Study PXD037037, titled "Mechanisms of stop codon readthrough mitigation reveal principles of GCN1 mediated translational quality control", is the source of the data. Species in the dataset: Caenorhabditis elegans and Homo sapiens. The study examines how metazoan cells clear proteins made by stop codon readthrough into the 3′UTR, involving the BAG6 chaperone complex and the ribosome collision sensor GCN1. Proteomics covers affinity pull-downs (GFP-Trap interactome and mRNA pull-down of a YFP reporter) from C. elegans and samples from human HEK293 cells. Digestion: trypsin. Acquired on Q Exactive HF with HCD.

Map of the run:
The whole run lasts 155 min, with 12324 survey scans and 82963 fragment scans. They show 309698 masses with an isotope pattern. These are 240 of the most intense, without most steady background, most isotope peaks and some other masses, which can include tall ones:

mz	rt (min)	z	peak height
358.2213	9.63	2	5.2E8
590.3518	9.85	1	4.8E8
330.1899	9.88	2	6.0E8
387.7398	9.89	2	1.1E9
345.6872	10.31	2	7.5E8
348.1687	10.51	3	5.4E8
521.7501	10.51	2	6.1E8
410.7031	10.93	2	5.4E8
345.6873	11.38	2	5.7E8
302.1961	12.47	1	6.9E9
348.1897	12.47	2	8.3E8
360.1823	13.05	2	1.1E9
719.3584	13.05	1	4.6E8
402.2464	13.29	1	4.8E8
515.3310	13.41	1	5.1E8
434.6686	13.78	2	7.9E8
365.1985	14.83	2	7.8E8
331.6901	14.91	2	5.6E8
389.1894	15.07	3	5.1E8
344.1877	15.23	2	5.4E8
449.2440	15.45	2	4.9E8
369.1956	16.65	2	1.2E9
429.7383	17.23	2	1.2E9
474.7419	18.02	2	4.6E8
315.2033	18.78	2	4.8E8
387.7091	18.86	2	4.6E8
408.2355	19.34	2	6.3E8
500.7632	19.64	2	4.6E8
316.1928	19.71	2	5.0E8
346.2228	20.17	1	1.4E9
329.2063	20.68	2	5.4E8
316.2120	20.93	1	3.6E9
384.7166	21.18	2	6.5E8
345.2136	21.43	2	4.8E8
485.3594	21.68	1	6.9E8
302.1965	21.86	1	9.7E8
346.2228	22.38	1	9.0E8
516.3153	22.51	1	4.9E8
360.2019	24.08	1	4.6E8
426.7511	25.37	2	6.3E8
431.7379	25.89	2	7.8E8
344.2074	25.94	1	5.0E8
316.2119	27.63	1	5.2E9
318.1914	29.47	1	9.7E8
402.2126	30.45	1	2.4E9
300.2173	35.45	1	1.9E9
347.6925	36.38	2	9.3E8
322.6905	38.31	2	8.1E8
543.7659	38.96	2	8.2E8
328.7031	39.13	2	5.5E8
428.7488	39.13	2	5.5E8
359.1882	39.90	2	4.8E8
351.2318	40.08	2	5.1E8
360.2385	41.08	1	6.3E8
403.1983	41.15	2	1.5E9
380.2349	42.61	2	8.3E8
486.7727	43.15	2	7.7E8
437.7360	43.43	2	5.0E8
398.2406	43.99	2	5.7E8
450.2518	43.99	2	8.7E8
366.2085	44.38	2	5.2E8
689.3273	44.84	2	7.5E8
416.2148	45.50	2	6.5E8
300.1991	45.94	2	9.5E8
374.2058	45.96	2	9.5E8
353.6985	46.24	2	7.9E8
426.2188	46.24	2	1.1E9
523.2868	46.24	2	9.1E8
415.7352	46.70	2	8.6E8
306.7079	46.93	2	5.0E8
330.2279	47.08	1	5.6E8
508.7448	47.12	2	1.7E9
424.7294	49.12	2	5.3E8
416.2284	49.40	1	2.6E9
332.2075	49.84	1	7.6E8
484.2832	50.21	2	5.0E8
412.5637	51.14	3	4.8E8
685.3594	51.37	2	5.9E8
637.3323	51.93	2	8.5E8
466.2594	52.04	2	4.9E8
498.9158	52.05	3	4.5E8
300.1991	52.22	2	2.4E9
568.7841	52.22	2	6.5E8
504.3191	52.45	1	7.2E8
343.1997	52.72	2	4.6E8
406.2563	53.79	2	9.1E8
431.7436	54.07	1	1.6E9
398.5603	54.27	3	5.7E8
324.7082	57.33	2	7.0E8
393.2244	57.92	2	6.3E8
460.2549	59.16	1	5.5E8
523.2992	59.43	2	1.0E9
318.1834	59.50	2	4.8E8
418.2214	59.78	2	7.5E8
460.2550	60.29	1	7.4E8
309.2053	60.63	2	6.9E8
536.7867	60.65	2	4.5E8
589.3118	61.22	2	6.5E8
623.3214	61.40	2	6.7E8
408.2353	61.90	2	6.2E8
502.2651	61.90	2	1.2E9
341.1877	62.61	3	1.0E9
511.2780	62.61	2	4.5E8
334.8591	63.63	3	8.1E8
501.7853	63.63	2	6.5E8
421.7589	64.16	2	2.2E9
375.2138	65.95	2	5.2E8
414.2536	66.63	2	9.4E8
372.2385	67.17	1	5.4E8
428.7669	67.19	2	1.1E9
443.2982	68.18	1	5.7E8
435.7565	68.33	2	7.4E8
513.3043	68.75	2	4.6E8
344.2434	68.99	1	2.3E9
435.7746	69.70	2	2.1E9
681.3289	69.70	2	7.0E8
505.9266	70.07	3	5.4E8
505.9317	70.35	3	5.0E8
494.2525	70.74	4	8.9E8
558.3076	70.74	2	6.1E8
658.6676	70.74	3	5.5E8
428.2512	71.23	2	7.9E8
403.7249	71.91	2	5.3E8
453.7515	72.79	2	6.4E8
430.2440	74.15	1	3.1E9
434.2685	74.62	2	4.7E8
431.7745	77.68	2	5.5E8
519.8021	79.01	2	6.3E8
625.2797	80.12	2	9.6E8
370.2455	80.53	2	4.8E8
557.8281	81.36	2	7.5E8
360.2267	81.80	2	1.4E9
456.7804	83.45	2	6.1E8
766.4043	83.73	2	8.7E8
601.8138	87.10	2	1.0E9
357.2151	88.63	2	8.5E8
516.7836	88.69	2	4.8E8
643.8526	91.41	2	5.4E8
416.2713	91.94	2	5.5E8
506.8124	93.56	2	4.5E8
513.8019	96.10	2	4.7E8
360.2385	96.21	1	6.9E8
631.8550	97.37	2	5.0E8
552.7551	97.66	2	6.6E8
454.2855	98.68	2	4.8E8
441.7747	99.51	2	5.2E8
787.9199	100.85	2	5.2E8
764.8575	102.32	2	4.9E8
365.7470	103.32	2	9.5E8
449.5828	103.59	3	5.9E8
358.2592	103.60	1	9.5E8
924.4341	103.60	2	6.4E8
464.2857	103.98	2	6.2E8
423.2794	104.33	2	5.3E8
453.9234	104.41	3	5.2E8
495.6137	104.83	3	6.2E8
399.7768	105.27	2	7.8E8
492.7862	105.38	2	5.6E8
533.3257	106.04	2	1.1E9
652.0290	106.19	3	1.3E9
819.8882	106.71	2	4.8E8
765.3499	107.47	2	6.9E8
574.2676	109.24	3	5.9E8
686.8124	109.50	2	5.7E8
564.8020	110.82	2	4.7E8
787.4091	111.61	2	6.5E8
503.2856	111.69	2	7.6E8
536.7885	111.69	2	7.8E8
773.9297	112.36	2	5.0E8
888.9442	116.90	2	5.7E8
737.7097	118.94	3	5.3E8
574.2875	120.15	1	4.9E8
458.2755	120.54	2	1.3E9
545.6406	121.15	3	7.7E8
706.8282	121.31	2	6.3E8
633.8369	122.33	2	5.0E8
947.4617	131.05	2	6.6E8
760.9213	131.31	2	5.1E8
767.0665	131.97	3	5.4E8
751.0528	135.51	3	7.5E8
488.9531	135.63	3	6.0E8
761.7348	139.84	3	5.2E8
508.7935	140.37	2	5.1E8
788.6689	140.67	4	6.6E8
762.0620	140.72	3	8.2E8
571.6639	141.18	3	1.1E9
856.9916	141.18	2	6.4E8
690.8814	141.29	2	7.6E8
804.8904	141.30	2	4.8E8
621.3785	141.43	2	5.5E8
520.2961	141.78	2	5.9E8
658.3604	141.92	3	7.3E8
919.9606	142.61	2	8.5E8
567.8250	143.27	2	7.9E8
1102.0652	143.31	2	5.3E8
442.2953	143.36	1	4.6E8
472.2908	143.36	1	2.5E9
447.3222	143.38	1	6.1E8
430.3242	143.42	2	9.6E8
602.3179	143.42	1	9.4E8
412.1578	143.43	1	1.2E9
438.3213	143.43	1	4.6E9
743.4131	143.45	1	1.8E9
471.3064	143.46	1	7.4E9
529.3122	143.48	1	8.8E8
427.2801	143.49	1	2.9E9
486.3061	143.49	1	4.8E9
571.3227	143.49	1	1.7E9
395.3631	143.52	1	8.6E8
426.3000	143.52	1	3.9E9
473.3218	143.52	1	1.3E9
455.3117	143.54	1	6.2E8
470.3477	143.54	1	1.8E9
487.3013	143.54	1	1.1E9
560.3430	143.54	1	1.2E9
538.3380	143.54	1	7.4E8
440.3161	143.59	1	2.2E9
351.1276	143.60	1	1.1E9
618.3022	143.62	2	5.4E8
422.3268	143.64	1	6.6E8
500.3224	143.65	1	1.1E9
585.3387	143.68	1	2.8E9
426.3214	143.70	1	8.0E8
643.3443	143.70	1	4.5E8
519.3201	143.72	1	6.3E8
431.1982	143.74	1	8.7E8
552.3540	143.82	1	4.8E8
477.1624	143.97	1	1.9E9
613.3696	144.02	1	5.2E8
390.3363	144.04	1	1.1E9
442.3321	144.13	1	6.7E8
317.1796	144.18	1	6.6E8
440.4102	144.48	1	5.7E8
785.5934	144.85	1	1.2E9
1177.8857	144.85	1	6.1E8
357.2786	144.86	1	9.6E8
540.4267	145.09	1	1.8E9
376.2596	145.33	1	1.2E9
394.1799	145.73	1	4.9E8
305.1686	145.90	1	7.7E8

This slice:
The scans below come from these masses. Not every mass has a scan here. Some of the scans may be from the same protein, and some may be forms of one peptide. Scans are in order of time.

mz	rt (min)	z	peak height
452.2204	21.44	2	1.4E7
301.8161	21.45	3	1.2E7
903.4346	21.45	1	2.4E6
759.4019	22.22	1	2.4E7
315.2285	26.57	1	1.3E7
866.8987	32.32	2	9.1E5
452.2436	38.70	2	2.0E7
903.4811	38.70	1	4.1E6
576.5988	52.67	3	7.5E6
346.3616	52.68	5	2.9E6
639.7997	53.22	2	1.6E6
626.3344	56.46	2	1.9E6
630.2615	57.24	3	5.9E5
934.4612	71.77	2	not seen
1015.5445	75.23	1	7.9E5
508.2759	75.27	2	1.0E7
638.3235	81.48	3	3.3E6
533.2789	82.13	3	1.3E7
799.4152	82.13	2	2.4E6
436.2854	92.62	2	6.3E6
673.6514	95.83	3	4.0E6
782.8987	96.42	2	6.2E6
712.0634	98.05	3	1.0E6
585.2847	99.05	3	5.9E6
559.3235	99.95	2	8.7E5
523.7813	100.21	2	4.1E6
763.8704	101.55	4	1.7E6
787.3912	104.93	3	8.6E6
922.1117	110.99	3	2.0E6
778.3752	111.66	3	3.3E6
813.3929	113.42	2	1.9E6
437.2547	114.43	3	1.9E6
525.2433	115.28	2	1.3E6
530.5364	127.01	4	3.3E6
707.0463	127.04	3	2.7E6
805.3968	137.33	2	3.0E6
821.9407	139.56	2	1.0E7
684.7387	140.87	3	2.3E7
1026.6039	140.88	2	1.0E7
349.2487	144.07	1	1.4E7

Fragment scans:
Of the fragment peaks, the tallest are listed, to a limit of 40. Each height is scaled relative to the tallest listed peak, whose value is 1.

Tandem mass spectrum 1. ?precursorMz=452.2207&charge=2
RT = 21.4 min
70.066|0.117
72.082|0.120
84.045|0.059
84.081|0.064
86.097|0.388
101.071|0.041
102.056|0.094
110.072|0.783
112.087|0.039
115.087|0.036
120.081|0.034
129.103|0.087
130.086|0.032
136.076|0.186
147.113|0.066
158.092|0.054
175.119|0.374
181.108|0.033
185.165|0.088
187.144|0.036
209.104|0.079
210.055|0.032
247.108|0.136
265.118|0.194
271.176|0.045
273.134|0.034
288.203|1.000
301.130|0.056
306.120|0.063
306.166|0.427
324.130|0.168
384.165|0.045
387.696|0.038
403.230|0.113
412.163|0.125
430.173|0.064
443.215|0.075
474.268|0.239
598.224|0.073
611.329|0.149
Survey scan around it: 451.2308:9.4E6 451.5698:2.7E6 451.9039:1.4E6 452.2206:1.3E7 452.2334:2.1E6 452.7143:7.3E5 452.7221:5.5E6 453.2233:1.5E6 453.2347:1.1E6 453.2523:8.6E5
Candidate: EYHADIR
Est. probability: 99%
Protein: ATP synthase F(0) complex subunit e, mitochondrial (CELE_R04F11.2, Q21732)
Identified fragments: Imm-E-H2O at 84.045, Imm-L/I at 86.097, a1 at 102.056, Imm-H at 110.072, Imm-R-NH3 at 112.087, Imm-Y at 136.076, y1-NH3 at 158.092, y1 at 175.119, int HA-CO at 181.108, int HA at 209.104, a2 at 265.118, y2-NH3 at 271.176, int YH-CO at 273.134, y2 at 288.203, int YH at 301.130, y5 2+ at 306.166, int HAD at 324.130, y6 2+ at 387.696, y3 at 403.230, b3-H2O at 412.163, b3 at 430.173, precursor-H2O 2+ at 443.215, y4 at 474.268, b5-H2O at 598.224, y5 at 611.329

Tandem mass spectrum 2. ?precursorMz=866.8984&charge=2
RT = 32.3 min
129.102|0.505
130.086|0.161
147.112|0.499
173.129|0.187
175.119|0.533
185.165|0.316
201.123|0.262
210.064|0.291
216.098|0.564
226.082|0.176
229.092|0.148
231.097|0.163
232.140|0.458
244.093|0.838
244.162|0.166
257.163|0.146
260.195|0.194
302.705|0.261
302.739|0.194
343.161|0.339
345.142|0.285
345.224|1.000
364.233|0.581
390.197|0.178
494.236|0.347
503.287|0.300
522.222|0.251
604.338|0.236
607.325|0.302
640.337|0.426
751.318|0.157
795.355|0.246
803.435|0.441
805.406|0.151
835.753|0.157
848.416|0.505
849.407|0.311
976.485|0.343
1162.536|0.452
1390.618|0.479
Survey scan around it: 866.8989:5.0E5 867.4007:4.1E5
Candidate: NEVNNGEGNNSTSAIGR
Est. probability: 99%
Protein: G_PROTEIN_RECEP_F1_2 domain-containing protein (CELE_F59F4.3, Q93840)
Identified fragments: y1 at 175.119, a2 at 216.098, b2-H2O at 226.082, int NN at 229.092, y2 at 232.140, b2 at 244.093, b3 at 343.161, y3 at 345.224, y5 at 503.287, y6 at 604.338, y8 at 805.406, y10 at 976.485, y12 at 1162.536, y14 at 1390.618

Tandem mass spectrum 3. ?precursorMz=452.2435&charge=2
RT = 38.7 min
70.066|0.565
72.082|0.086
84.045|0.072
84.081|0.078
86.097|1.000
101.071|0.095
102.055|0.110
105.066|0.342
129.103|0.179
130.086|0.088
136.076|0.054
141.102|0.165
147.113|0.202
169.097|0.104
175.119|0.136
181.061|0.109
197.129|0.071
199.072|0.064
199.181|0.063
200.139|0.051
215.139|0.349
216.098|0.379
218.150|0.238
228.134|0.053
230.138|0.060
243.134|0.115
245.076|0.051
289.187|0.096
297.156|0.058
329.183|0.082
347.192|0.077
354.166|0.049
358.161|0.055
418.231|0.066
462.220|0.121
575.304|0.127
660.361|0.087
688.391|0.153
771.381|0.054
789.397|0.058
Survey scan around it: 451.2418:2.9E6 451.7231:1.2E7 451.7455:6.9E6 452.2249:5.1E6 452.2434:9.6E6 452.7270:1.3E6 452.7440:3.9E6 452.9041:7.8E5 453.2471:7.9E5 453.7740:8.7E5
Candidate: LEEIEAAK via the M+1 peak
Est. probability: 90%
Protein: Myosin-3 (myo-3, P12844)
Identified fragments: Imm-E-H2O at 84.045, Imm-K-NH3 at 84.081, Imm-L/I at 86.097, Imm-E at 102.055, y1-H2O at 129.103, y1-NH3 at 130.086, y1 at 147.113, y2-H2O at 200.139, a2 at 215.139, y2 at 218.150, b2 at 243.134, y3 at 289.187, b3-H2O at 354.166, y4 at 418.231, y6 at 660.361, y7-H2O at 771.381, y7 at 789.397

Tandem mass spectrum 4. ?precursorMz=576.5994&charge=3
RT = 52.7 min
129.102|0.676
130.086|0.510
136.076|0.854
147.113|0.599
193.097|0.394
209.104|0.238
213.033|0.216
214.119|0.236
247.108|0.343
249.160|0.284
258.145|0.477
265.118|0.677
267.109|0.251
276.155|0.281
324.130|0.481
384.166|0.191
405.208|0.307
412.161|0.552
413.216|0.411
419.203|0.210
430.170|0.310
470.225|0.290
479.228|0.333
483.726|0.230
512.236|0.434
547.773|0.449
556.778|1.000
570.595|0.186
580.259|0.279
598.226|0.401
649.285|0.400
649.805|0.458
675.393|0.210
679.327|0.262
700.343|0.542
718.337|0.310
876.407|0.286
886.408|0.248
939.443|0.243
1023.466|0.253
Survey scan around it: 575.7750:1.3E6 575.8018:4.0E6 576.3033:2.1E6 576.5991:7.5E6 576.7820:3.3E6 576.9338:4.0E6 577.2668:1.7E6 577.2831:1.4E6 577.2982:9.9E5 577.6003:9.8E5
Candidate: EYHADIREWDHEK
Est. probability: 99%
Protein: ATP synthase F(0) complex subunit e, mitochondrial (CELE_R04F11.2, Q21732)
Identified fragments: y1-H2O at 129.102, y1-NH3 at 130.086, Imm-Y at 136.076, y1 at 147.113, int HA at 209.104, y2-H2O at 258.145, a2 at 265.118, int HE at 267.109, y2 at 276.155, int HAD at 324.130, b3-H2O at 412.161, y3 at 413.216, b3 at 430.170, y11 3+ at 479.228, y8-H2O 2+ at 547.773, y8 2+ at 556.778, precursor-H2O 3+ at 570.595, b5-H2O at 598.226, b10-H2O 2+ at 649.285, y10 2+ at 649.805, y11 2+ at 718.337

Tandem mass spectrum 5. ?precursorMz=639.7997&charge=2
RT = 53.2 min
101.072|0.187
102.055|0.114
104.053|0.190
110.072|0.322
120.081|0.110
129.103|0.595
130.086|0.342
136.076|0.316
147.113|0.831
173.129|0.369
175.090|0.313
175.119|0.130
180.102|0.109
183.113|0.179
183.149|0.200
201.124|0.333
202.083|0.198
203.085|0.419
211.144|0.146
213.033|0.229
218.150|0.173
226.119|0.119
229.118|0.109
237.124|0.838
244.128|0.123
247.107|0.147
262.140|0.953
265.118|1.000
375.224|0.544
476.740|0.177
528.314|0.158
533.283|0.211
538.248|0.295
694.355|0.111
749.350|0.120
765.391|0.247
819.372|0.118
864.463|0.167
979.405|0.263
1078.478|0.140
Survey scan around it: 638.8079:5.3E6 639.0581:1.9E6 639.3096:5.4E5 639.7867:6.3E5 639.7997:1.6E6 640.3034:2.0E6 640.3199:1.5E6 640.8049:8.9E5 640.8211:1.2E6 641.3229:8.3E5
Candidate: VTVC[+57.0215]DEGELEK
Est. probability: 90%
Protein: Serine/threonine-protein phosphatase 6 catalytic subunit (pph-6, Q09496)
Identified fragments: Imm-E at 102.055, y1-H2O at 129.103, y1-NH3 at 130.086, y1 at 147.113, a2 at 173.129, b2-H2O at 183.113, b2 at 201.124, y7 at 819.372, y8 at 979.405, y9 at 1078.478

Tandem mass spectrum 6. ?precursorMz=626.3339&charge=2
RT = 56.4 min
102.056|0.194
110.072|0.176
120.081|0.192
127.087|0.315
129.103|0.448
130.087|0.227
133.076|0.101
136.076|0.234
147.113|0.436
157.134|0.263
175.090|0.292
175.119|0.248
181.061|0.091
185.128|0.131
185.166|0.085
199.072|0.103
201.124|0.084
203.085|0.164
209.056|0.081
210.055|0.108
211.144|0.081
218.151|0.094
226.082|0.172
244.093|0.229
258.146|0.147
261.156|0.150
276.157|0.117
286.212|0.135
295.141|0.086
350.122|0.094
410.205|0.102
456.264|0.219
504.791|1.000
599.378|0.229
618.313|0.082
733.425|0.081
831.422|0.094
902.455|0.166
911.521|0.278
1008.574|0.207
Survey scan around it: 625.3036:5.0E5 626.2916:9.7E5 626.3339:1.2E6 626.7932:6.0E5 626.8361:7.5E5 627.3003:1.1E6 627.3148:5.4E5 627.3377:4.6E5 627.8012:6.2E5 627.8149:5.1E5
Candidate: ENPPSQPLIEK
Est. probability: 99%
Protein: Probable histone chaperone asf-1 (unc-85, Q19326)
Identified fragments: a1 at 102.056, y1-H2O at 129.103, y1-NH3 at 130.087, y1 at 147.113, int PL at 211.144, b2-H2O at 226.082, b2 at 244.093, y2-H2O at 258.146, y2 at 276.157, int PPSQ at 410.205, y8 2+ at 456.264, y9 2+ at 504.791, y5 at 599.378, y8 at 911.521, y9 at 1008.574
Looks chimeric with: AMM[+15.9949]ANVDELNK [z=2] - b2 at 203.085, y2 at 261.156, b3 at 350.122, y5 at 618.313, y7 at 831.422, y8 at 902.455

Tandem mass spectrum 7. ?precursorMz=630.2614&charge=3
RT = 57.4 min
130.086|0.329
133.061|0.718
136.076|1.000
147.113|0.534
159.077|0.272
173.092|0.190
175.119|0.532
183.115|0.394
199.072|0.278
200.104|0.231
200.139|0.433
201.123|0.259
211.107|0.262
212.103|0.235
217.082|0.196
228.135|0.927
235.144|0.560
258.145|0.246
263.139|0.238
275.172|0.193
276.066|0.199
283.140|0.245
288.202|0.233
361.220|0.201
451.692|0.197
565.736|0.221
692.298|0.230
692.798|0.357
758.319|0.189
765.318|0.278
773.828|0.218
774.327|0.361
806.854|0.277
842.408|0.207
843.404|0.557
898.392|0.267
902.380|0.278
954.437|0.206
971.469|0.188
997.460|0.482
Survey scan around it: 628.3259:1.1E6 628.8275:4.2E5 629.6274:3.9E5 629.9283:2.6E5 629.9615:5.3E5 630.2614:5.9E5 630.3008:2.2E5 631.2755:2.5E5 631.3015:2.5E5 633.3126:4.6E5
Candidate: DC[+57.0215]PNAADELHC[+57.0215]EDVSR via the M+1 peak
Est. probability: 90%
Protein: Low-density lipoprotein receptor-related protein (lrp-1, Q04833)
Identified fragments: y1 at 175.119, b2 at 276.066, int PNA at 283.140, y3 at 361.220, y7 2+ at 451.692, y12-H2O 2+ at 692.298, y12-NH3 2+ at 692.798, y13 2+ at 758.319, y6 at 765.318, y14 2+ at 806.854, y7 at 902.380, y8-H2O at 997.460

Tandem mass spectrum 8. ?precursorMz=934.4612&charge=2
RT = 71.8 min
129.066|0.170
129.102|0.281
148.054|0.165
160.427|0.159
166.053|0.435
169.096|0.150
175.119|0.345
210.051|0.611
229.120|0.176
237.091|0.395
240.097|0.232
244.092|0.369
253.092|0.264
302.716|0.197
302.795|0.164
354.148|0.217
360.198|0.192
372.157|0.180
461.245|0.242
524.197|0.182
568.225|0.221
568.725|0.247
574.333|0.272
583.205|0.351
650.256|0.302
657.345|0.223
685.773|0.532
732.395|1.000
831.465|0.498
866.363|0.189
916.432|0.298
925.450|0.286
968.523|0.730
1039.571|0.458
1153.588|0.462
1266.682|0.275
Candidate: EQNNDLNAHVSALTGQR via the M+1 peak
Est. probability: 99%
Protein: Myosin-3 (myo-3, P12844)
Identified fragments: y1 at 175.119, b2-H2O at 240.097, y3 at 360.198, b3 at 372.157, y4 at 461.245, y5 at 574.333, b5-H2O at 583.205, y7 at 732.395, y8 at 831.465, precursor-NH3 2+ at 925.450, y9 at 968.523, y10 at 1039.571, y11 at 1153.588, y12 at 1266.682

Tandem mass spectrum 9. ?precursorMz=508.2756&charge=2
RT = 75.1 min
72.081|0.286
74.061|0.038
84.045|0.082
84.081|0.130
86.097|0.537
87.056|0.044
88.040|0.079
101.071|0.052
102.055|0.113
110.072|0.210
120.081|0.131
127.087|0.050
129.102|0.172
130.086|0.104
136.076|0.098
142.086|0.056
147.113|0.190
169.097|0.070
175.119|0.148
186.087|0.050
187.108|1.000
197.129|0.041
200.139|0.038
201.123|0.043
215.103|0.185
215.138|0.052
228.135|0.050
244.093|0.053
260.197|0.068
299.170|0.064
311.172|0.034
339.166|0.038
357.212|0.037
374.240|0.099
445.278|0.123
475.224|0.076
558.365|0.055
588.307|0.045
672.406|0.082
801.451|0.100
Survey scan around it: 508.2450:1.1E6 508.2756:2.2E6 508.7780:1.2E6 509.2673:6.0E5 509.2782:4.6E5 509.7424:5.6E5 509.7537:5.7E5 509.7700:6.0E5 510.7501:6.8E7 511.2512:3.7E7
Candidate: DVENLANIK
Est. probability: 99%
Protein: Low-density lipoprotein receptor-related protein (lrp-1, Q04833)
Identified fragments: Imm-V at 72.081, Imm-E-H2O at 84.045, Imm-K-NH3 at 84.081, Imm-L/I at 86.097, Imm-N at 87.056, a1 at 88.040, Imm-E at 102.055, y1-H2O at 129.102, y1-NH3 at 130.086, y1 at 147.113, int AN at 186.087, a2 at 187.108, int NL-CO at 200.139, b2 at 215.103, int NL at 228.135, int EN at 244.093, y2 at 260.197, int NLA at 299.170, y3-NH3 at 357.212, y3 at 374.240, y4 at 445.278, y5 at 558.365, y6 at 672.406, y7 at 801.451

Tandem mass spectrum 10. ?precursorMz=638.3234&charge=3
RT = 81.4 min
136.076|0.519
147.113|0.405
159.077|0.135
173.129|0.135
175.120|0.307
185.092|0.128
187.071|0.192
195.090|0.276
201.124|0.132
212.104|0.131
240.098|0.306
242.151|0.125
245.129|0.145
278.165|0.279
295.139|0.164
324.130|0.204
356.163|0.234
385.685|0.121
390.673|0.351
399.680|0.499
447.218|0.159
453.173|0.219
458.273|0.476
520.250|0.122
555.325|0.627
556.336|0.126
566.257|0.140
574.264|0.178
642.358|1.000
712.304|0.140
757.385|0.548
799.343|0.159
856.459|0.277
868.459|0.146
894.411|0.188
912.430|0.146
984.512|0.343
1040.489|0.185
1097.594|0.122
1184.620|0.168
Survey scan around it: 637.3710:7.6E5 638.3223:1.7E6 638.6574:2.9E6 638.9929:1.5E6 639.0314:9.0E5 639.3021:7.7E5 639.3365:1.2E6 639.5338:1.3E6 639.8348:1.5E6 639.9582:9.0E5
Candidate: QQSTFHSIQVDSPPSVR
Est. probability: 99%
Protein: Low-density lipoprotein receptor-related protein (lrp-1, Q04833)
Identified fragments: int SI-CO at 173.129, y1 at 175.120, int SP at 185.092, int SI at 201.124, b2-NH3 at 240.098, int IQ at 242.151, y5 2+ at 278.165, b6-H2O 2+ at 356.163, b7-H2O 2+ at 399.680, y4 at 458.273, b9-H2O 2+ at 520.250, y5 at 555.325, b5-H2O at 574.264, y6 at 642.358, b6-NH3 at 712.304, y7 at 757.385, b7-NH3 at 799.343, y8 at 856.459, b8-NH3 at 912.430, y9 at 984.512, b9-NH3 at 1040.489, y10 at 1097.594, y11 at 1184.620

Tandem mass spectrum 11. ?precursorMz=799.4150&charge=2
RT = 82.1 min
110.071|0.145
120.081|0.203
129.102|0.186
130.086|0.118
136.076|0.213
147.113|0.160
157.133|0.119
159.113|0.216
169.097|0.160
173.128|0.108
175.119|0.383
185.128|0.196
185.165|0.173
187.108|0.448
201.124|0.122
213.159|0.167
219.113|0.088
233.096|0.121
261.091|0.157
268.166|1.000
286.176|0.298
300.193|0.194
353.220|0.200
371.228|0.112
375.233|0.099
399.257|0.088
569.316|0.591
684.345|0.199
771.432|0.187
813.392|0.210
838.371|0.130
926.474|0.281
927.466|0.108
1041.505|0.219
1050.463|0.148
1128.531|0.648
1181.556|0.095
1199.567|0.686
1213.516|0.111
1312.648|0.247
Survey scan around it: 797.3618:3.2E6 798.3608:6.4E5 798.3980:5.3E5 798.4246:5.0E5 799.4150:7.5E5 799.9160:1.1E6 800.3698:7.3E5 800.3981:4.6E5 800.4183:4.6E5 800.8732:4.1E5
Candidate: VSVLASDLEDGHTVR
Est. probability: 99%
Protein: Low-density lipoprotein receptor-related protein (lrp-1, Q04833)
Identified fragments: Imm-H at 110.071, int LA-CO at 157.133, a2 at 159.113, b2-H2O at 169.097, int TV-CO at 173.128, y1 at 175.119, int LA at 185.128, int VL-CO at 185.165, b2 at 187.108, int TV at 201.124, int VL at 213.159, b3-H2O at 268.166, b3 at 286.176, int SVL at 300.193, int SVLA at 371.228, y3 at 375.233, b4 at 399.257, y5 at 569.316, y6 at 684.345, y7 at 813.392, y8 at 926.474, y9 at 1041.505, y10 at 1128.531, y11-H2O at 1181.556, y11 at 1199.567, y12 at 1312.648

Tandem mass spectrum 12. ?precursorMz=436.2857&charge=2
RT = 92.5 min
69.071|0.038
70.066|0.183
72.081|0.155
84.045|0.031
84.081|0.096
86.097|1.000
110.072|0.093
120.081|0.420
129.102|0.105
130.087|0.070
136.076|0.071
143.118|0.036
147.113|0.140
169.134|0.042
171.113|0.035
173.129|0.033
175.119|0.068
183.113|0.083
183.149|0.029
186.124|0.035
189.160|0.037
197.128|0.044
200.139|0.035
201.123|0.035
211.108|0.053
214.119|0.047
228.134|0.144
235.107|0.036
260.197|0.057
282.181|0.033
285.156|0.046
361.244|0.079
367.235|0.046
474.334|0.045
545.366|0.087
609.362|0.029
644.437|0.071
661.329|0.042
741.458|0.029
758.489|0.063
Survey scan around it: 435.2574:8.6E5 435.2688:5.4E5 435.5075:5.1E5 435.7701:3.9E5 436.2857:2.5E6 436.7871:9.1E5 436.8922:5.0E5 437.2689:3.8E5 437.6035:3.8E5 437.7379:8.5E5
Candidate: INVALTIK
Est. probability: 99%
Protein: Hypoxia up-regulated protein 1 (CELE_T14G8.3, Q22515)
Identified fragments: Imm-V at 72.081, Imm-K-NH3 at 84.081, Imm-L/I at 86.097, y1-H2O at 129.102, y1-NH3 at 130.087, int VA-CO at 143.118, y1 at 147.113, int VA at 171.113, int NV-CO at 186.124, a2 at 200.139, b2-NH3 at 211.108, int NV at 214.119, b2 at 228.134, y2 at 260.197, int NVA at 285.156, y3 at 361.244, y4 at 474.334, y5 at 545.366, y6 at 644.437, y7-NH3 at 741.458

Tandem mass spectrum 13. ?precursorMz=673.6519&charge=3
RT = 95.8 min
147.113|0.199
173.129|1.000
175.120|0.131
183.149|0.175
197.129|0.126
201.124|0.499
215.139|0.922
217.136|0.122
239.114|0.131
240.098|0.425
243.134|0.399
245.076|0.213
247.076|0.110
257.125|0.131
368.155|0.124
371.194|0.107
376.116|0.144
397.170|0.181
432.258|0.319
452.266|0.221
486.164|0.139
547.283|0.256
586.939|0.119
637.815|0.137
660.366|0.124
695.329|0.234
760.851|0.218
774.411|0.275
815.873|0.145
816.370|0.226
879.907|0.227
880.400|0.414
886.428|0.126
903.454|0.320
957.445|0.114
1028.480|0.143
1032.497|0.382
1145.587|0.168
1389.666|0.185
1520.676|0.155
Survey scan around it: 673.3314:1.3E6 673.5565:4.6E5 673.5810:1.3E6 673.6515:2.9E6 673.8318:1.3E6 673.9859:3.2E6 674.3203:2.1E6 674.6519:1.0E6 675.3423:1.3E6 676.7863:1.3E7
Candidate: LEQQMDELEENIDREK
Est. probability: 99%
Protein: Myosin-3 (myo-3, P12844)
Identified fragments: y1 at 147.113, a2 at 215.139, b2 at 243.134, int DE at 245.076, int MD at 247.076, int QQ at 257.125, b3 at 371.194, int MDE at 376.116, y3 at 432.258, y4 at 547.283, y10 2+ at 637.815, y5 at 660.366, y11 2+ at 695.329, y12 2+ at 760.851, y6 at 774.411, y13-H2O 2+ at 815.873, y13-NH3 2+ at 816.370, y14-H2O 2+ at 879.907, y14-NH3 2+ at 880.400, y7-NH3 at 886.428, y7 at 903.454, y8 at 1032.497, y9 at 1145.587, y11 at 1389.666, y12 at 1520.676

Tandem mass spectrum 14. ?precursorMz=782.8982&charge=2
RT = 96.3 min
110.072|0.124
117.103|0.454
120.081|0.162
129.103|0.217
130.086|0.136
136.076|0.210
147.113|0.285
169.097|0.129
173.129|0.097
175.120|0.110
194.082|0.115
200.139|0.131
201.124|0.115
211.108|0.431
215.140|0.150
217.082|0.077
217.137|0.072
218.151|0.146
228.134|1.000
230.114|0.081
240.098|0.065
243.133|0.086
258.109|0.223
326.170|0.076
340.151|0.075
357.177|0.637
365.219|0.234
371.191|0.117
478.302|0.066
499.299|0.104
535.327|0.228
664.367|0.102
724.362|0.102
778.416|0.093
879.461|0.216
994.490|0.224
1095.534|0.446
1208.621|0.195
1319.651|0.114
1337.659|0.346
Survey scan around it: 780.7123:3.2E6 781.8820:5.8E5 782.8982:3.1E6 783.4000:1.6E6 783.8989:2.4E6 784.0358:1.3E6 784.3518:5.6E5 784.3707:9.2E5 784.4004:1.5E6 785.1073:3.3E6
Candidate: VQELTDTNEGLFAK
Est. probability: 99%
Protein: Myosin-3 (myo-3, P12844)
Identified fragments: Imm-F at 120.081, y1-H2O at 129.103, y1-NH3 at 130.086, y1 at 147.113, a2 at 200.139, y2-NH3 at 201.124, b2-NH3 at 211.108, int LT at 215.140, int TD at 217.082, y2 at 218.151, b2 at 228.134, int QE-CO at 230.114, int QE-H2O at 240.098, int EL at 243.133, int QE at 258.109, b3-NH3 at 340.151, b3 at 357.177, y3 at 365.219, int QEL at 371.191, y4 at 478.302, y5 at 535.327, y6 at 664.367, y13-H2O 2+ at 724.362, y7 at 778.416, y8 at 879.461, y9 at 994.490, y10 at 1095.534, y11 at 1208.621, y12-H2O at 1319.651, y12 at 1337.659

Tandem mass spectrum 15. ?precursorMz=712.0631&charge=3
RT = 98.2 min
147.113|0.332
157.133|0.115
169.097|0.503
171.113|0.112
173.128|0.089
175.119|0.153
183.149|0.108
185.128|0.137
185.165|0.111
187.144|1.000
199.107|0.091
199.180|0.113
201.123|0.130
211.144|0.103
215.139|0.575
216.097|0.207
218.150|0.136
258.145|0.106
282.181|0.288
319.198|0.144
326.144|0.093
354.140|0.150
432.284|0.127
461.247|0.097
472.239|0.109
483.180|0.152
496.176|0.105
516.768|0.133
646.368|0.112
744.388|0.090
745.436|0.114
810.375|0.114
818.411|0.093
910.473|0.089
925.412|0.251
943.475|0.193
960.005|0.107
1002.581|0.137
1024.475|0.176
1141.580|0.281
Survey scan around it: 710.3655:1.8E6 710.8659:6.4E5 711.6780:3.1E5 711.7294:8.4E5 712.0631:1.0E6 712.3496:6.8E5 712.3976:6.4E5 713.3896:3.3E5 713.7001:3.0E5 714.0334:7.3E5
Candidate: TLVNTHTHQVSGIVVDITAK via the M+1 peak
Est. probability: 99%
Protein: Low-density lipoprotein receptor-related protein (lrp-1, Q04833)
Identified fragments: y1 at 147.113, int GI at 171.113, a2 at 187.144, y2-NH3 at 201.123, b2 at 215.139, int NT at 216.097, y2 at 218.150, int SGI at 258.145, y3 at 319.198, y4 at 432.284, b9 2+ at 516.768, y6 at 646.368, b14 2+ at 744.388, y7 at 745.436, y17 2+ at 910.473, y18 2+ at 960.005, y10 at 1002.581

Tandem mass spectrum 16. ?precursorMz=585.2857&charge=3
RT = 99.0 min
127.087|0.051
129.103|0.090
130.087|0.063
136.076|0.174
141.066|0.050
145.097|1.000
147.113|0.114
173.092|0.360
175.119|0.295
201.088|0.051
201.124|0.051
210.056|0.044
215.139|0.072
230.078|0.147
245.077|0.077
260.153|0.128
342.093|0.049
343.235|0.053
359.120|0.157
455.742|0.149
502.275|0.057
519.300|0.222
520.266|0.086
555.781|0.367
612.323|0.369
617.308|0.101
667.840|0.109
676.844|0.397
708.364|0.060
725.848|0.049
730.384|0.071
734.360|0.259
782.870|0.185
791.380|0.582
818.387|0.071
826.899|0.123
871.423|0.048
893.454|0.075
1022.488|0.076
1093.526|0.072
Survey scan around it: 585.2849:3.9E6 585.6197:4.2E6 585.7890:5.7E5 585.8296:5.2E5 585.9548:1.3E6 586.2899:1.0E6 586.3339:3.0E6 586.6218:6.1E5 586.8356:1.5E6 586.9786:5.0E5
Candidate: TANDELAEYLDSTRR
Est. probability: 99%
Protein: Myosin-3 (myo-3, P12844)
Identified fragments: Imm-Y at 136.076, a2 at 145.097, b2 at 173.092, y1 at 175.119, int AE at 201.088, int ND at 230.078, int DE at 245.077, y4 2+ at 260.153, int NDE at 359.120, y7 2+ at 455.742, y4-NH3 at 502.275, y4 at 519.300, y8 2+ at 520.266, y9 2+ at 555.781, y10 2+ at 612.323, y11-H2O 2+ at 667.840, y11 2+ at 676.844, y12-NH3 2+ at 725.848, y6-NH3 at 730.384, y12 2+ at 734.360, y13-NH3 2+ at 782.870, y13 2+ at 791.380, y14-NH3 2+ at 818.387, y14 2+ at 826.899, y7-NH3 at 893.454, y8-NH3 at 1022.488, y9-NH3 at 1093.526

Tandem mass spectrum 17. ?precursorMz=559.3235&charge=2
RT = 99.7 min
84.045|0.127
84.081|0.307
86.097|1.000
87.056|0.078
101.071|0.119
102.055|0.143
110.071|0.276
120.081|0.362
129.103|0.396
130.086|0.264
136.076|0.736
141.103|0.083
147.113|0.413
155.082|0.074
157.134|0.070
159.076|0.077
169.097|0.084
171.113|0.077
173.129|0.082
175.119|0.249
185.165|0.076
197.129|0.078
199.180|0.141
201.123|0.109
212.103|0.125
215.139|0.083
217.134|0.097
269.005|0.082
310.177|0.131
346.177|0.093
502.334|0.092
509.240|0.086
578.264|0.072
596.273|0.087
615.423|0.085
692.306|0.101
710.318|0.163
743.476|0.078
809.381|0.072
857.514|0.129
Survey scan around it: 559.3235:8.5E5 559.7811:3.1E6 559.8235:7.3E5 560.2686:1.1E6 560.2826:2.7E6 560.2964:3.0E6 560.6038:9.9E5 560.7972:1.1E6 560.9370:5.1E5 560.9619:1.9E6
Candidate: YPNQITLLR
Est. probability: 99%
Protein: Serine/threonine-protein phosphatase 6 catalytic subunit (pph-6, Q09496)
Identified fragments: Imm-Q-NH3 at 84.045, Imm-L/I at 86.097, Imm-N at 87.056, Imm-Q at 101.071, Imm-Y at 136.076, y1 at 175.119, y4 at 502.334, y5 at 615.423, y6 at 743.476, y7 at 857.514

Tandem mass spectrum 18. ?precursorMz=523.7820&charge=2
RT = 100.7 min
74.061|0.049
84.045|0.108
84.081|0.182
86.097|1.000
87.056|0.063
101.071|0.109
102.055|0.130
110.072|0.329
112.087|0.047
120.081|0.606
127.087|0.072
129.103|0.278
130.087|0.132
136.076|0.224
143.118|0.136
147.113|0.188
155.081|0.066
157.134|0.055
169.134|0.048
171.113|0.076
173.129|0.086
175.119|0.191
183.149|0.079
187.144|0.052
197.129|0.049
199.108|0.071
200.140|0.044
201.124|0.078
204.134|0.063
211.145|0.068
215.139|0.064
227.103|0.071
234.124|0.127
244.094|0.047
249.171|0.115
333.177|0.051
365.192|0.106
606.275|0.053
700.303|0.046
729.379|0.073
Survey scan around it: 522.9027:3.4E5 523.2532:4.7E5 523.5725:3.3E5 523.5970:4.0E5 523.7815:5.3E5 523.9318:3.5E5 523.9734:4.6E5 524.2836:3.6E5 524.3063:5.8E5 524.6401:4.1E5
Candidate: GIFPEINEK
Est. probability: 40%
Alternative assignments: something else, 60%
Protein: Low-density lipoprotein receptor-related protein (lrp-1, Q04833), if the peptide is right
Identified fragments: Imm-E-H2O at 84.045, Imm-K-NH3 at 84.081, Imm-L/I at 86.097, Imm-N at 87.056, Imm-E at 102.055, Imm-F at 120.081, y1-H2O at 129.103, y1-NH3 at 130.087, a2 at 143.118, y1 at 147.113, b2 at 171.113, int PE-CO at 199.108, int PE at 227.103, int NE at 244.094, y6 2+ at 365.192, y6 at 729.379

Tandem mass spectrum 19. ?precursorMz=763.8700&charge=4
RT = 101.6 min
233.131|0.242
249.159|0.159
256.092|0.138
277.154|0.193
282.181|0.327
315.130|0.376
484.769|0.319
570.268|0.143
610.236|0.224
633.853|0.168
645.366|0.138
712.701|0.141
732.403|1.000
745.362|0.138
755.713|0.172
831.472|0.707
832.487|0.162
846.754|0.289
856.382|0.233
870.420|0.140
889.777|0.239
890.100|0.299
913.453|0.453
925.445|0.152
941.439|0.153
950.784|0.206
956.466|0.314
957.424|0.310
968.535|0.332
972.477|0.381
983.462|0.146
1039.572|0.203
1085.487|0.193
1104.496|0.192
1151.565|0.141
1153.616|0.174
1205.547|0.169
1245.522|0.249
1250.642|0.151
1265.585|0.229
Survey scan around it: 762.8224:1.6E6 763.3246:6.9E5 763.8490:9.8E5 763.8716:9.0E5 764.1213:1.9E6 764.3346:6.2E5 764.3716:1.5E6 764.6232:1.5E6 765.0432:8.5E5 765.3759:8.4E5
Candidate: NAEAEC[+57.0215]IELREQNNDLNAHVSALTGQR
Est. probability: 99%
Protein: Myosin-3 (myo-3, P12844)
Identified fragments: b3 at 315.130, y9 2+ at 484.769, y12 2+ at 633.853, y6 at 645.366, y19 3+ at 712.701, y7 at 732.403, y20 3+ at 755.713, y8 at 831.472, y22 3+ at 846.754, y23 3+ at 889.777, y24 3+ at 913.453, y17-NH3 2+ at 925.445, b16-H2O 2+ at 941.439, y25 3+ at 956.466, y9 at 968.535, y10 at 1039.572, y11 at 1153.616

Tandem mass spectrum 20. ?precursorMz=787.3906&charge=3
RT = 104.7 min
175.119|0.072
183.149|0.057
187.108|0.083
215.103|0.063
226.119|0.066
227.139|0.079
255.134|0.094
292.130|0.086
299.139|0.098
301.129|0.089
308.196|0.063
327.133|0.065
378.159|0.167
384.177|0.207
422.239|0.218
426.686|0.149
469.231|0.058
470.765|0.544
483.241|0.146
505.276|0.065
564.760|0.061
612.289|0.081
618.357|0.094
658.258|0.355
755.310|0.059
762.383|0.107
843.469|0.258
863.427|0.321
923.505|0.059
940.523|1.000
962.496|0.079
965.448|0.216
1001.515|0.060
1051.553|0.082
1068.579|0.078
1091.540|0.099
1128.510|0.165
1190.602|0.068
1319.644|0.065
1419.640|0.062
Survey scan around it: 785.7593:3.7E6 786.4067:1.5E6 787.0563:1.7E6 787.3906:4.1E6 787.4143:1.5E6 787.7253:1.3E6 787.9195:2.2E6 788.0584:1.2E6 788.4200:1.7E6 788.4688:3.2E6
Candidate: YHN[+0.9840]GGQPPIYYQPPQITQTR via the M+1 peak
Est. probability: 85%
Alternative assignments: something else, 15%
Protein: Membrane protein BRI3 (CELE_F11G11.5, P91245)
Identified fragments: y1 at 175.119, int QP at 226.119, int YQ at 292.130, int YY-CO at 299.139, b2 at 301.129, int PPI at 308.196, int YY at 327.133, b7 2+ at 378.159, y7 2+ at 422.239, b8 2+ at 426.686, y8 2+ at 470.765, y4 at 505.276, b10 2+ at 564.760, y5 at 618.357, b6 at 658.258, b7 at 755.310, int PPIYYQ at 762.383, y7 at 843.469, y8 at 940.523, b9 at 965.448, y9-NH3 at 1051.553, y9 at 1068.579, b10 at 1128.510, b12 at 1419.640

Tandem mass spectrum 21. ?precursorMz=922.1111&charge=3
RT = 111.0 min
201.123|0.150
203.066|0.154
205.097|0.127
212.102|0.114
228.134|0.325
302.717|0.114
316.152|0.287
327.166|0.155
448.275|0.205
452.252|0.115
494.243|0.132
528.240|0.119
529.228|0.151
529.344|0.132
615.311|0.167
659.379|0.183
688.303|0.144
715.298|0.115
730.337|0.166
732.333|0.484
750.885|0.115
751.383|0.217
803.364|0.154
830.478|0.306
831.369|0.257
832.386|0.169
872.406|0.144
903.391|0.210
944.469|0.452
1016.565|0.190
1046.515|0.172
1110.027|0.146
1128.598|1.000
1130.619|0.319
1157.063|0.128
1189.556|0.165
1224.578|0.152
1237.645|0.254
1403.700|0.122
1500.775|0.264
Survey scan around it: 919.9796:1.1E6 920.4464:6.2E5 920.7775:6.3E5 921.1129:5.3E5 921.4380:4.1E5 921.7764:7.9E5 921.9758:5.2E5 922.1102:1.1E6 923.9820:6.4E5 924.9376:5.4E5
Candidate: SDIASAAGVALHGQNM[+15.9949]YWTDNRLEK via the M+1 peak
Est. probability: 35%
Alternative assignments: SDIASAAGVALHGQNMYW[+15.9949]TDNRLEK via the M+1 peak, 15%; something else, 50%
Too few site-determining ions to place the modification firmly.
Protein: Low-density lipoprotein receptor-related protein (lrp-1, Q04833), if the peptide is right
Identified fragments (first sequence): b2 at 203.066, b3 at 316.152, y5 at 659.379, y19 2+ at 1110.027, y9 at 1224.578

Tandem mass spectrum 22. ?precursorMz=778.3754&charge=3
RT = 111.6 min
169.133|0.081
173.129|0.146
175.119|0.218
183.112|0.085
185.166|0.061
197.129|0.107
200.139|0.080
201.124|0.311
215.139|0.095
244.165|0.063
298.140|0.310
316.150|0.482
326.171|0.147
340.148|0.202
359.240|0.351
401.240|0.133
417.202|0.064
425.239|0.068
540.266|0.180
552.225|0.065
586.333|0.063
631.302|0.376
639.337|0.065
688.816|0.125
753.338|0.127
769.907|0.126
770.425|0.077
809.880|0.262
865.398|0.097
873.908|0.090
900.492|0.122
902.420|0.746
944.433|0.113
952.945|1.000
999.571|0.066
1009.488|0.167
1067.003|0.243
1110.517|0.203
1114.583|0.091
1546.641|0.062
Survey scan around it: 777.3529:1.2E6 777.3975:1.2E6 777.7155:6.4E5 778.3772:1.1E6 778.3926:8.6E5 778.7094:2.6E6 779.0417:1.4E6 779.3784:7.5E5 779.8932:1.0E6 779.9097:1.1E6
Candidate: LSDITGQLEDMQERNEDLAR
Est. probability: 99%
Protein: Myosin-3 (myo-3, P12844)
Identified fragments: a2 at 173.129, y1 at 175.119, b2-H2O at 183.112, int IT-H2O at 197.129, b2 at 201.124, int IT at 215.139, b3-H2O at 298.140, b3 at 316.150, y3 at 359.240, int SDIT at 417.202, y10 2+ at 631.302, y11 2+ at 688.816, y12 2+ at 753.338, y13 2+ at 809.880, y14-NH3 2+ at 865.398, y14 2+ at 873.908, y15 2+ at 902.420, y16-NH3 2+ at 944.433, y16 2+ at 952.945, y17 2+ at 1009.488, y18 2+ at 1067.003, y19 2+ at 1110.517

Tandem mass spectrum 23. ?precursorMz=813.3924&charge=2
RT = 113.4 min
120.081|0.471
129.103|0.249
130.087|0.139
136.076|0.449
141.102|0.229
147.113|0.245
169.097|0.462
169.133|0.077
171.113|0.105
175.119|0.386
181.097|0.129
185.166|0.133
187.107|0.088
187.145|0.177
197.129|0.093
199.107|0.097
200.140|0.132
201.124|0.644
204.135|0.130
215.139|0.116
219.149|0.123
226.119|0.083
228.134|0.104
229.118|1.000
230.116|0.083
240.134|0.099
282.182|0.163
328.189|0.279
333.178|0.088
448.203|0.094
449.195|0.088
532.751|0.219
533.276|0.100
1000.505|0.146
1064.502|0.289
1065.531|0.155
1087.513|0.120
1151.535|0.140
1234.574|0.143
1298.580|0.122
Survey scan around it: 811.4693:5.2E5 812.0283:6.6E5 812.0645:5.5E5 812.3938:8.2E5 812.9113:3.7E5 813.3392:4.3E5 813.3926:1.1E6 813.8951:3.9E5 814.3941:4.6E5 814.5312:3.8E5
Candidate: DLVFSPTSM[+15.9949]AIDEGK
Est. probability: 99%
Protein: Low-density lipoprotein receptor-related protein (lrp-1, Q04833)
Identified fragments: Imm-F at 120.081, y1-H2O at 129.103, y1-NH3 at 130.087, y1 at 147.113, int PT-CO at 171.113, int PT-H2O at 181.097, y2-NH3 at 187.107, int PT at 199.107, a2 at 201.124, y2 at 204.135, b2 at 229.118, b3 at 328.189, y3 at 333.178, y4 at 448.203, y10 2+ at 532.751, y10 at 1064.502, y11 at 1151.535, y12 at 1298.580

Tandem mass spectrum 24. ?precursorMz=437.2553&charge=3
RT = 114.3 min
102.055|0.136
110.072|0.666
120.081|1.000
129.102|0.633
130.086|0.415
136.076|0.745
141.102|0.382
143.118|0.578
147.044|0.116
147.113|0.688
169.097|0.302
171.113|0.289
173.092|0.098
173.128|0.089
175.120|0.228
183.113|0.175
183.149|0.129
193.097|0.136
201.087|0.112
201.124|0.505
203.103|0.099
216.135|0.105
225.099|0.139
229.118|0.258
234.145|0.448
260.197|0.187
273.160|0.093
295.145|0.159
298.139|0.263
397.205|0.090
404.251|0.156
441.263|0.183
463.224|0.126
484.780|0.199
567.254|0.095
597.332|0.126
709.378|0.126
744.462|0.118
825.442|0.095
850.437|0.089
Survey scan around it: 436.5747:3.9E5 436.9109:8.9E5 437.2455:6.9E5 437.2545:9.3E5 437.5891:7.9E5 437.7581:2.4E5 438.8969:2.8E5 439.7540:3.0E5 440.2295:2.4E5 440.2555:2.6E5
Candidate: LDLSHNLLGISK
Est. probability: 99%
Protein: LRRCT domain-containing protein (dma-1, Q22075)
Identified fragments: Imm-H at 110.072, y1-H2O at 129.102, y1-NH3 at 130.086, y1 at 147.113, a2 at 201.124, y2-H2O at 216.135, b2 at 229.118, y2 at 234.145, y4 at 404.251, y8 2+ at 441.263, y9 2+ at 484.780, y7 at 744.462

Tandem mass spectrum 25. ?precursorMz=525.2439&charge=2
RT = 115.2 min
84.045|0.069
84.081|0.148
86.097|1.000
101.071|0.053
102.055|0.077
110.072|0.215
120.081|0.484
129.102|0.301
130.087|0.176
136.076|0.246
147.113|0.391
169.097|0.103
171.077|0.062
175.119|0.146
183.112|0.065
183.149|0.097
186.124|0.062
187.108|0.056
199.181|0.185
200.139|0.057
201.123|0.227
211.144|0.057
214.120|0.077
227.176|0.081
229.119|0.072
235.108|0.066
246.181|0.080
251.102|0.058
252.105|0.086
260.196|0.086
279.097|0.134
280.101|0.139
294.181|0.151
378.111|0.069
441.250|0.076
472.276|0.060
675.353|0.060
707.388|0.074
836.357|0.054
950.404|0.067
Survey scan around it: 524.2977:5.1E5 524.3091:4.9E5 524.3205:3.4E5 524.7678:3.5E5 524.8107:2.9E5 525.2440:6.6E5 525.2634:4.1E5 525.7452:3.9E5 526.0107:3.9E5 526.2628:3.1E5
Candidate: no confident match

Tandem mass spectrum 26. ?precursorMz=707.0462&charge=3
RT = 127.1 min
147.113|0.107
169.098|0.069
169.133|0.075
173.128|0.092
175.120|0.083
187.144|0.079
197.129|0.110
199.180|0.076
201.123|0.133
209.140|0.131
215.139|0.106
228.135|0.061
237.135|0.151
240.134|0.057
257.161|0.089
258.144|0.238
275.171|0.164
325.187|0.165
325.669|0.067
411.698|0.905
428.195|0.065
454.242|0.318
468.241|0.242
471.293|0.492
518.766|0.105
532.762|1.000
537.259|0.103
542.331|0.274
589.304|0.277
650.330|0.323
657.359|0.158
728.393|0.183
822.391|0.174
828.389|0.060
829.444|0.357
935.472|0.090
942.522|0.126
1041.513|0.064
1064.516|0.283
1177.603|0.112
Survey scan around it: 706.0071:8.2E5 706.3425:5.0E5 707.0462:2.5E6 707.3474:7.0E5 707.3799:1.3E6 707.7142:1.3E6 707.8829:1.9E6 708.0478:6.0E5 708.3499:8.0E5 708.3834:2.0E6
Candidate: HVYHLGDIELLTADAPVQK
Est. probability: 99%
Protein: Transthyretin-like family protein (ttr-14, Q22192)
Identified fragments: y1 at 147.113, int AP at 169.098, int PV-CO at 169.133, int LT-CO at 187.144, int PV at 197.129, a2 at 209.140, int LT at 215.139, int VQ at 228.135, b2 at 237.135, y2-H2O at 257.161, y2-NH3 at 258.144, y2 at 275.171, int PVQ at 325.187, b7 2+ at 411.698, b8 2+ at 468.241, y4 at 471.293, b9 2+ at 532.762, b4 at 537.259, y5 at 542.331, b10 2+ at 589.304, y6 at 657.359, y7 at 728.393, b7 at 822.391, y8 at 829.444, b8 at 935.472, y9 at 942.522, b9 at 1064.516, b10 at 1177.603

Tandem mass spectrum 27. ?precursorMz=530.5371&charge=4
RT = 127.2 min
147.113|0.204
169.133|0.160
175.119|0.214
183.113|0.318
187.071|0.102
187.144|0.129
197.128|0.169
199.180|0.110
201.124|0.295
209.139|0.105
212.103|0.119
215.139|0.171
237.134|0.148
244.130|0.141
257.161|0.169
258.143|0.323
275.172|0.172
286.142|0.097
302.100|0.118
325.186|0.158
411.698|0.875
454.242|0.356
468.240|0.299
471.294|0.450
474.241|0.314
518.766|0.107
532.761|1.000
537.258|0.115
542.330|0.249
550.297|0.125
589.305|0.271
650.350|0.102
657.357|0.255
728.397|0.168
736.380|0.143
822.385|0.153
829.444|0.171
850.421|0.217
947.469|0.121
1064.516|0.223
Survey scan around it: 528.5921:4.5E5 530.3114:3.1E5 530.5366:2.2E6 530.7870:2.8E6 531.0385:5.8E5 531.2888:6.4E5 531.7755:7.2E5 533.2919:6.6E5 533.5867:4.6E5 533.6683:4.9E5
The same neutral mass as scan 26, at another charge and at about the same time. Recurring here: scan 26's b10 2+, y1, y2, y4, y5, y6, y7 and y8.
Candidate: HVYHLGDIELLTADAPVQK
Est. probability: 99%
Protein: Transthyretin-like family protein (ttr-14, Q22192)
Identified fragments: y1 at 147.113, int PV-CO at 169.133, int AD at 187.071, int LT-CO at 187.144, int PV at 197.128, a2 at 209.139, int LT at 215.139, b2 at 237.134, y2-H2O at 257.161, y2-NH3 at 258.143, y2 at 275.172, int LGD at 286.142, int PVQ at 325.186, b7 2+ at 411.698, b8 2+ at 468.240, y4 at 471.294, b9 2+ at 532.761, b4 at 537.258, y5 at 542.330, b10 2+ at 589.305, y6 at 657.357, y7 at 728.397, b7 at 822.385, y8 at 829.444, b9 at 1064.516

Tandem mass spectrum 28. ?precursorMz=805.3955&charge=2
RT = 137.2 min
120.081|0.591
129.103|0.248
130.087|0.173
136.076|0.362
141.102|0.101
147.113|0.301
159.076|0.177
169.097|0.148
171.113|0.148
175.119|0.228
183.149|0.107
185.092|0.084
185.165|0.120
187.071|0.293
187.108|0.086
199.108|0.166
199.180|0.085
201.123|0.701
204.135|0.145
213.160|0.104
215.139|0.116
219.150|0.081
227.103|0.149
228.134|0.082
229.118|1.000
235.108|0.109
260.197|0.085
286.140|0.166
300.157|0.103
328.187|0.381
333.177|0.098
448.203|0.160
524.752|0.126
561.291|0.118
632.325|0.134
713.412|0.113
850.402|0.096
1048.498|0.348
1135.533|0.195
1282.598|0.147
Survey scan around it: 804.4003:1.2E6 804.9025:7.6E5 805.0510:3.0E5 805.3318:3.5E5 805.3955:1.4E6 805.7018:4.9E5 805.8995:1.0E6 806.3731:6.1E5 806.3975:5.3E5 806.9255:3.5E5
Relative to scan 23, this peptide measures about 15.99 Da lighter. Recurring here: that scan's b2, b3, y1, y2, y3 and y4. Shifted by that mass, divided by the ion's charge: that scan's y10 to 1048.498, y10 2+ to 524.752, y11 to 1135.533, y12 to 1282.598.
Candidate: DLVFSPTSMAIDEGK
Est. probability: 99%
Protein: Low-density lipoprotein receptor-related protein (lrp-1, Q04833)
Identified fragments: Imm-F at 120.081, y1-H2O at 129.103, y1-NH3 at 130.087, y1 at 147.113, int EG-CO at 159.076, int PT-CO at 171.113, int SP at 185.092, int LV-CO at 185.165, int EG at 187.071, y2-NH3 at 187.108, int PT at 199.108, a2 at 201.123, y2 at 204.135, int LV at 213.160, b2 at 229.118, int FS at 235.108, int SPT at 286.140, int AID at 300.157, b3 at 328.187, y3 at 333.177, y4 at 448.203, y10 2+ at 524.752, y5 at 561.291, y6 at 632.325, y8 at 850.402, y10 at 1048.498, y11 at 1135.533, y12 at 1282.598

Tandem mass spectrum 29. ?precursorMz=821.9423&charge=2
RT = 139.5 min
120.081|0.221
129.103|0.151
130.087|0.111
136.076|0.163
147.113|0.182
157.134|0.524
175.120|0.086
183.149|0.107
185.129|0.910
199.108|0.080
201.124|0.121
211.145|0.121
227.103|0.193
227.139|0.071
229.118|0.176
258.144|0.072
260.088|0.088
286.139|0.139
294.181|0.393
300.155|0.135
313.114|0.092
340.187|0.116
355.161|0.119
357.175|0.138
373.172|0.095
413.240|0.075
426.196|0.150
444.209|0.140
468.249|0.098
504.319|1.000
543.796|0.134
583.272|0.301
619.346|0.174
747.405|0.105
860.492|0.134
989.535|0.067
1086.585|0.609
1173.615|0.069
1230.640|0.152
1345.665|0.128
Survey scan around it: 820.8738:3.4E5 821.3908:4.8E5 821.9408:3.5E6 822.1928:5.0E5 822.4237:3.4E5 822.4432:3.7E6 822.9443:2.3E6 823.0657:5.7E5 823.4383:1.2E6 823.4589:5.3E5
Candidate: IALDGSPELQDPIFK
Est. probability: 99%
Protein: Low-density lipoprotein receptor-related protein (lrp-1, Q04833)
Identified fragments: Imm-F at 120.081, y1-H2O at 129.103, y1-NH3 at 130.087, y1 at 147.113, a2 at 157.134, int PI-CO at 183.149, b2 at 185.129, int PE-CO at 199.108, int LD-CO at 201.124, int PI at 211.145, int PE at 227.103, int LD at 229.118, int DGS at 260.088, int LDG at 286.139, y2 at 294.181, int ALD at 300.155, int PEL at 340.187, int LQD at 357.175, int LDGS at 373.172, b4 at 413.240, int PELQ at 468.249, y4 at 504.319, y9 2+ at 543.796, int PELQD at 583.272, y5 at 619.346, y6 at 747.405, y7 at 860.492, y8 at 989.535, y9 at 1086.585, y10 at 1173.615, y11 at 1230.640, y12 at 1345.665

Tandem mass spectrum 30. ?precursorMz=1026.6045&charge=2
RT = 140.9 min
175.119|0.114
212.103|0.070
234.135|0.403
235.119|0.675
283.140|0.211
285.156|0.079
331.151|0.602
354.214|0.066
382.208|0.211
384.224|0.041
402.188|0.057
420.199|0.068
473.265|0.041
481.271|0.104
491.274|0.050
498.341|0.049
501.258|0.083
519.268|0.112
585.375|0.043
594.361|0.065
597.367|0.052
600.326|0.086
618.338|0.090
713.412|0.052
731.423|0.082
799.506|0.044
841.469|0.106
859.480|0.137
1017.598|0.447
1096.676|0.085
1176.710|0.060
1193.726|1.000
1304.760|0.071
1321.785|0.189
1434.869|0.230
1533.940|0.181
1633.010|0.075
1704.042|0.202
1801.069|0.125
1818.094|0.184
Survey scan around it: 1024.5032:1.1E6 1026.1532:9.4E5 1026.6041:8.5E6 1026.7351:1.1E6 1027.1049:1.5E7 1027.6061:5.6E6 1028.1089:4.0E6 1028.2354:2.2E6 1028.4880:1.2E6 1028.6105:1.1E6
Candidate: HPNAVVLQPPTVTISPLIR
Est. probability: 99%
Protein: ATP synthase F(0) complex subunit e, mitochondrial (CELE_R04F11.2, Q21732)
Identified fragments: y1 at 175.119, int PN at 212.103, b2 at 235.119, int PNA at 283.140, int NAV at 285.156, b3-H2O at 331.151, int PNAV at 382.208, int NAVV at 384.224, b4-H2O at 402.188, b4 at 420.199, a5 at 491.274, y4 at 498.341, b5-H2O at 501.258, b5 at 519.268, y5 at 585.375, int PNAVVL at 594.361, y11 2+ at 597.367, b6-H2O at 600.326, b6 at 618.338, b7-H2O at 713.412, b7 at 731.423, y7 at 799.506, b8-H2O at 841.469, b8 at 859.480, precursor-H2O 2+ at 1017.598, y10 at 1096.676, y11-NH3 at 1176.710, y11 at 1193.726, y12-NH3 at 1304.760, y12 at 1321.785, y13 at 1434.869, y14 at 1533.940, y15 at 1633.010, y16 at 1704.042, y17-NH3 at 1801.069, y17 at 1818.094

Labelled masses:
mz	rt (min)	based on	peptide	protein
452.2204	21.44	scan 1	EYHADIR	ATP synthase F(0) complex subunit e, mitochondrial (Q21732)
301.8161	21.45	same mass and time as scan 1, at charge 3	EYHADIR	ATP synthase F(0) complex subunit e, mitochondrial (Q21732)
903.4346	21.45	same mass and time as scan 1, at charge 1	EYHADIR	ATP synthase F(0) complex subunit e, mitochondrial (Q21732)
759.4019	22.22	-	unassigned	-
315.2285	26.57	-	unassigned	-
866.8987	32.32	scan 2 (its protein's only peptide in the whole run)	NEVNNGEGNNSTSAIGR	G_PROTEIN_RECEP_F1_2 domain-containing protein (Q93840) (rests on one peptide)
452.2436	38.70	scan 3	LEEIEAAK via the M+1 peak	myo-3
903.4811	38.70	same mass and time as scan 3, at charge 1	LEEIEAAK via the M+1 peak	myo-3
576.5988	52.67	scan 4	EYHADIREWDHEK	ATP synthase F(0) complex subunit e, mitochondrial (Q21732)
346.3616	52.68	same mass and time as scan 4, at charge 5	EYHADIREWDHEK	ATP synthase F(0) complex subunit e, mitochondrial (Q21732)
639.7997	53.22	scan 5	VTVC[+57.0215]DEGELEK	pph-6
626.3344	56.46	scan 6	ENPPSQPLIEK	unc-85
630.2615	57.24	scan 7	DC[+57.0215]PNAADELHC[+57.0215]EDVSR via the M+1 peak	lrp-1
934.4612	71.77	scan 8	EQNNDLNAHVSALTGQR via the M+1 peak	myo-3
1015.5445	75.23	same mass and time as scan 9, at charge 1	DVENLANIK	lrp-1
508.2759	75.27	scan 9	DVENLANIK	lrp-1
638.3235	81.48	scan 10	QQSTFHSIQVDSPPSVR	lrp-1
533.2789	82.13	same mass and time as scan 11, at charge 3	VSVLASDLEDGHTVR	lrp-1
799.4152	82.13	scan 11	VSVLASDLEDGHTVR	lrp-1
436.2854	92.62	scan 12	INVALTIK	Hypoxia up-regulated protein 1 (Q22515)
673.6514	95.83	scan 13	LEQQMDELEENIDREK	myo-3
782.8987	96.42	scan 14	VQELTDTNEGLFAK	myo-3
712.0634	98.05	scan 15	TLVNTHTHQVSGIVVDITAK via the M+1 peak	lrp-1
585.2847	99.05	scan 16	TANDELAEYLDSTRR	myo-3
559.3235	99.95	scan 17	YPNQITLLR	pph-6
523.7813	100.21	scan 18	GIFPEINEK (only a guess)	lrp-1, if the peptide is right
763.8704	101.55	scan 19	NAEAEC[+57.0215]IELREQNNDLNAHVSALTGQR	myo-3
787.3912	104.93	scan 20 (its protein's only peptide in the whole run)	YHN[+0.9840]GGQPPIYYQPPQITQTR via the M+1 peak	Membrane protein BRI3 (P91245) (rests on one peptide)
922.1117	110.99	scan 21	SDIASAAGVALHGQNM[+15.9949]YWTDNRLEK via the M+1 peak (only a guess)	lrp-1, if the peptide is right
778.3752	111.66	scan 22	LSDITGQLEDMQERNEDLAR	myo-3
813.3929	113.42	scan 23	DLVFSPTSM[+15.9949]AIDEGK	lrp-1
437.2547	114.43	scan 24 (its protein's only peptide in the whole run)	LDLSHNLLGISK	dma-1 (rests on one peptide)
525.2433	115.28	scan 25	unassigned	-
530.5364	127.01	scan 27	HVYHLGDIELLTADAPVQK	ttr-14
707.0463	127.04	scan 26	HVYHLGDIELLTADAPVQK	ttr-14
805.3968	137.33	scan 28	DLVFSPTSMAIDEGK	lrp-1
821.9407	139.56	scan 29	IALDGSPELQDPIFK	lrp-1
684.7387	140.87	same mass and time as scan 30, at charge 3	HPNAVVLQPPTVTISPLIR	ATP synthase F(0) complex subunit e, mitochondrial (Q21732)
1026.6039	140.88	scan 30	HPNAVVLQPPTVTISPLIR	ATP synthase F(0) complex subunit e, mitochondrial (Q21732)
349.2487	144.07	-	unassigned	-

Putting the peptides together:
- Scans 1, 4 and 30: 3 peptides of ATP synthase F(0) complex subunit e, mitochondrial (CELE_R04F11.2, Q21732). These scans cover residues 7-25 and 48-60 of its 107 residues.
- Scans 3, 8, 13, 14, 16, 19 and 22: 7 peptides of Myosin-3 (myo-3, P12844). These scans cover residues 932-951, 1040-1055, 1396-1403, 1410-1423, 1499-1513 and 1714-1740 of its 1969 residues.
- Scans 5 and 17: 2 peptides of Serine/threonine-protein phosphatase 6 catalytic subunit (pph-6, Q09496). These scans cover residues 9-19 and 129-137 of its 331 residues.
- Scans 7, 9, 10, 11, 15, 23, 28 and 29: 7 peptides of Low-density lipoprotein receptor-related protein (lrp-1, Q04833). These scans cover residues 22-38, 548-567, 2063-2071, 3461-3475, 3941-3956, 4372-4386 and 4451-4465 of its 4753 residues. Scans 18 and 21 may belong here too.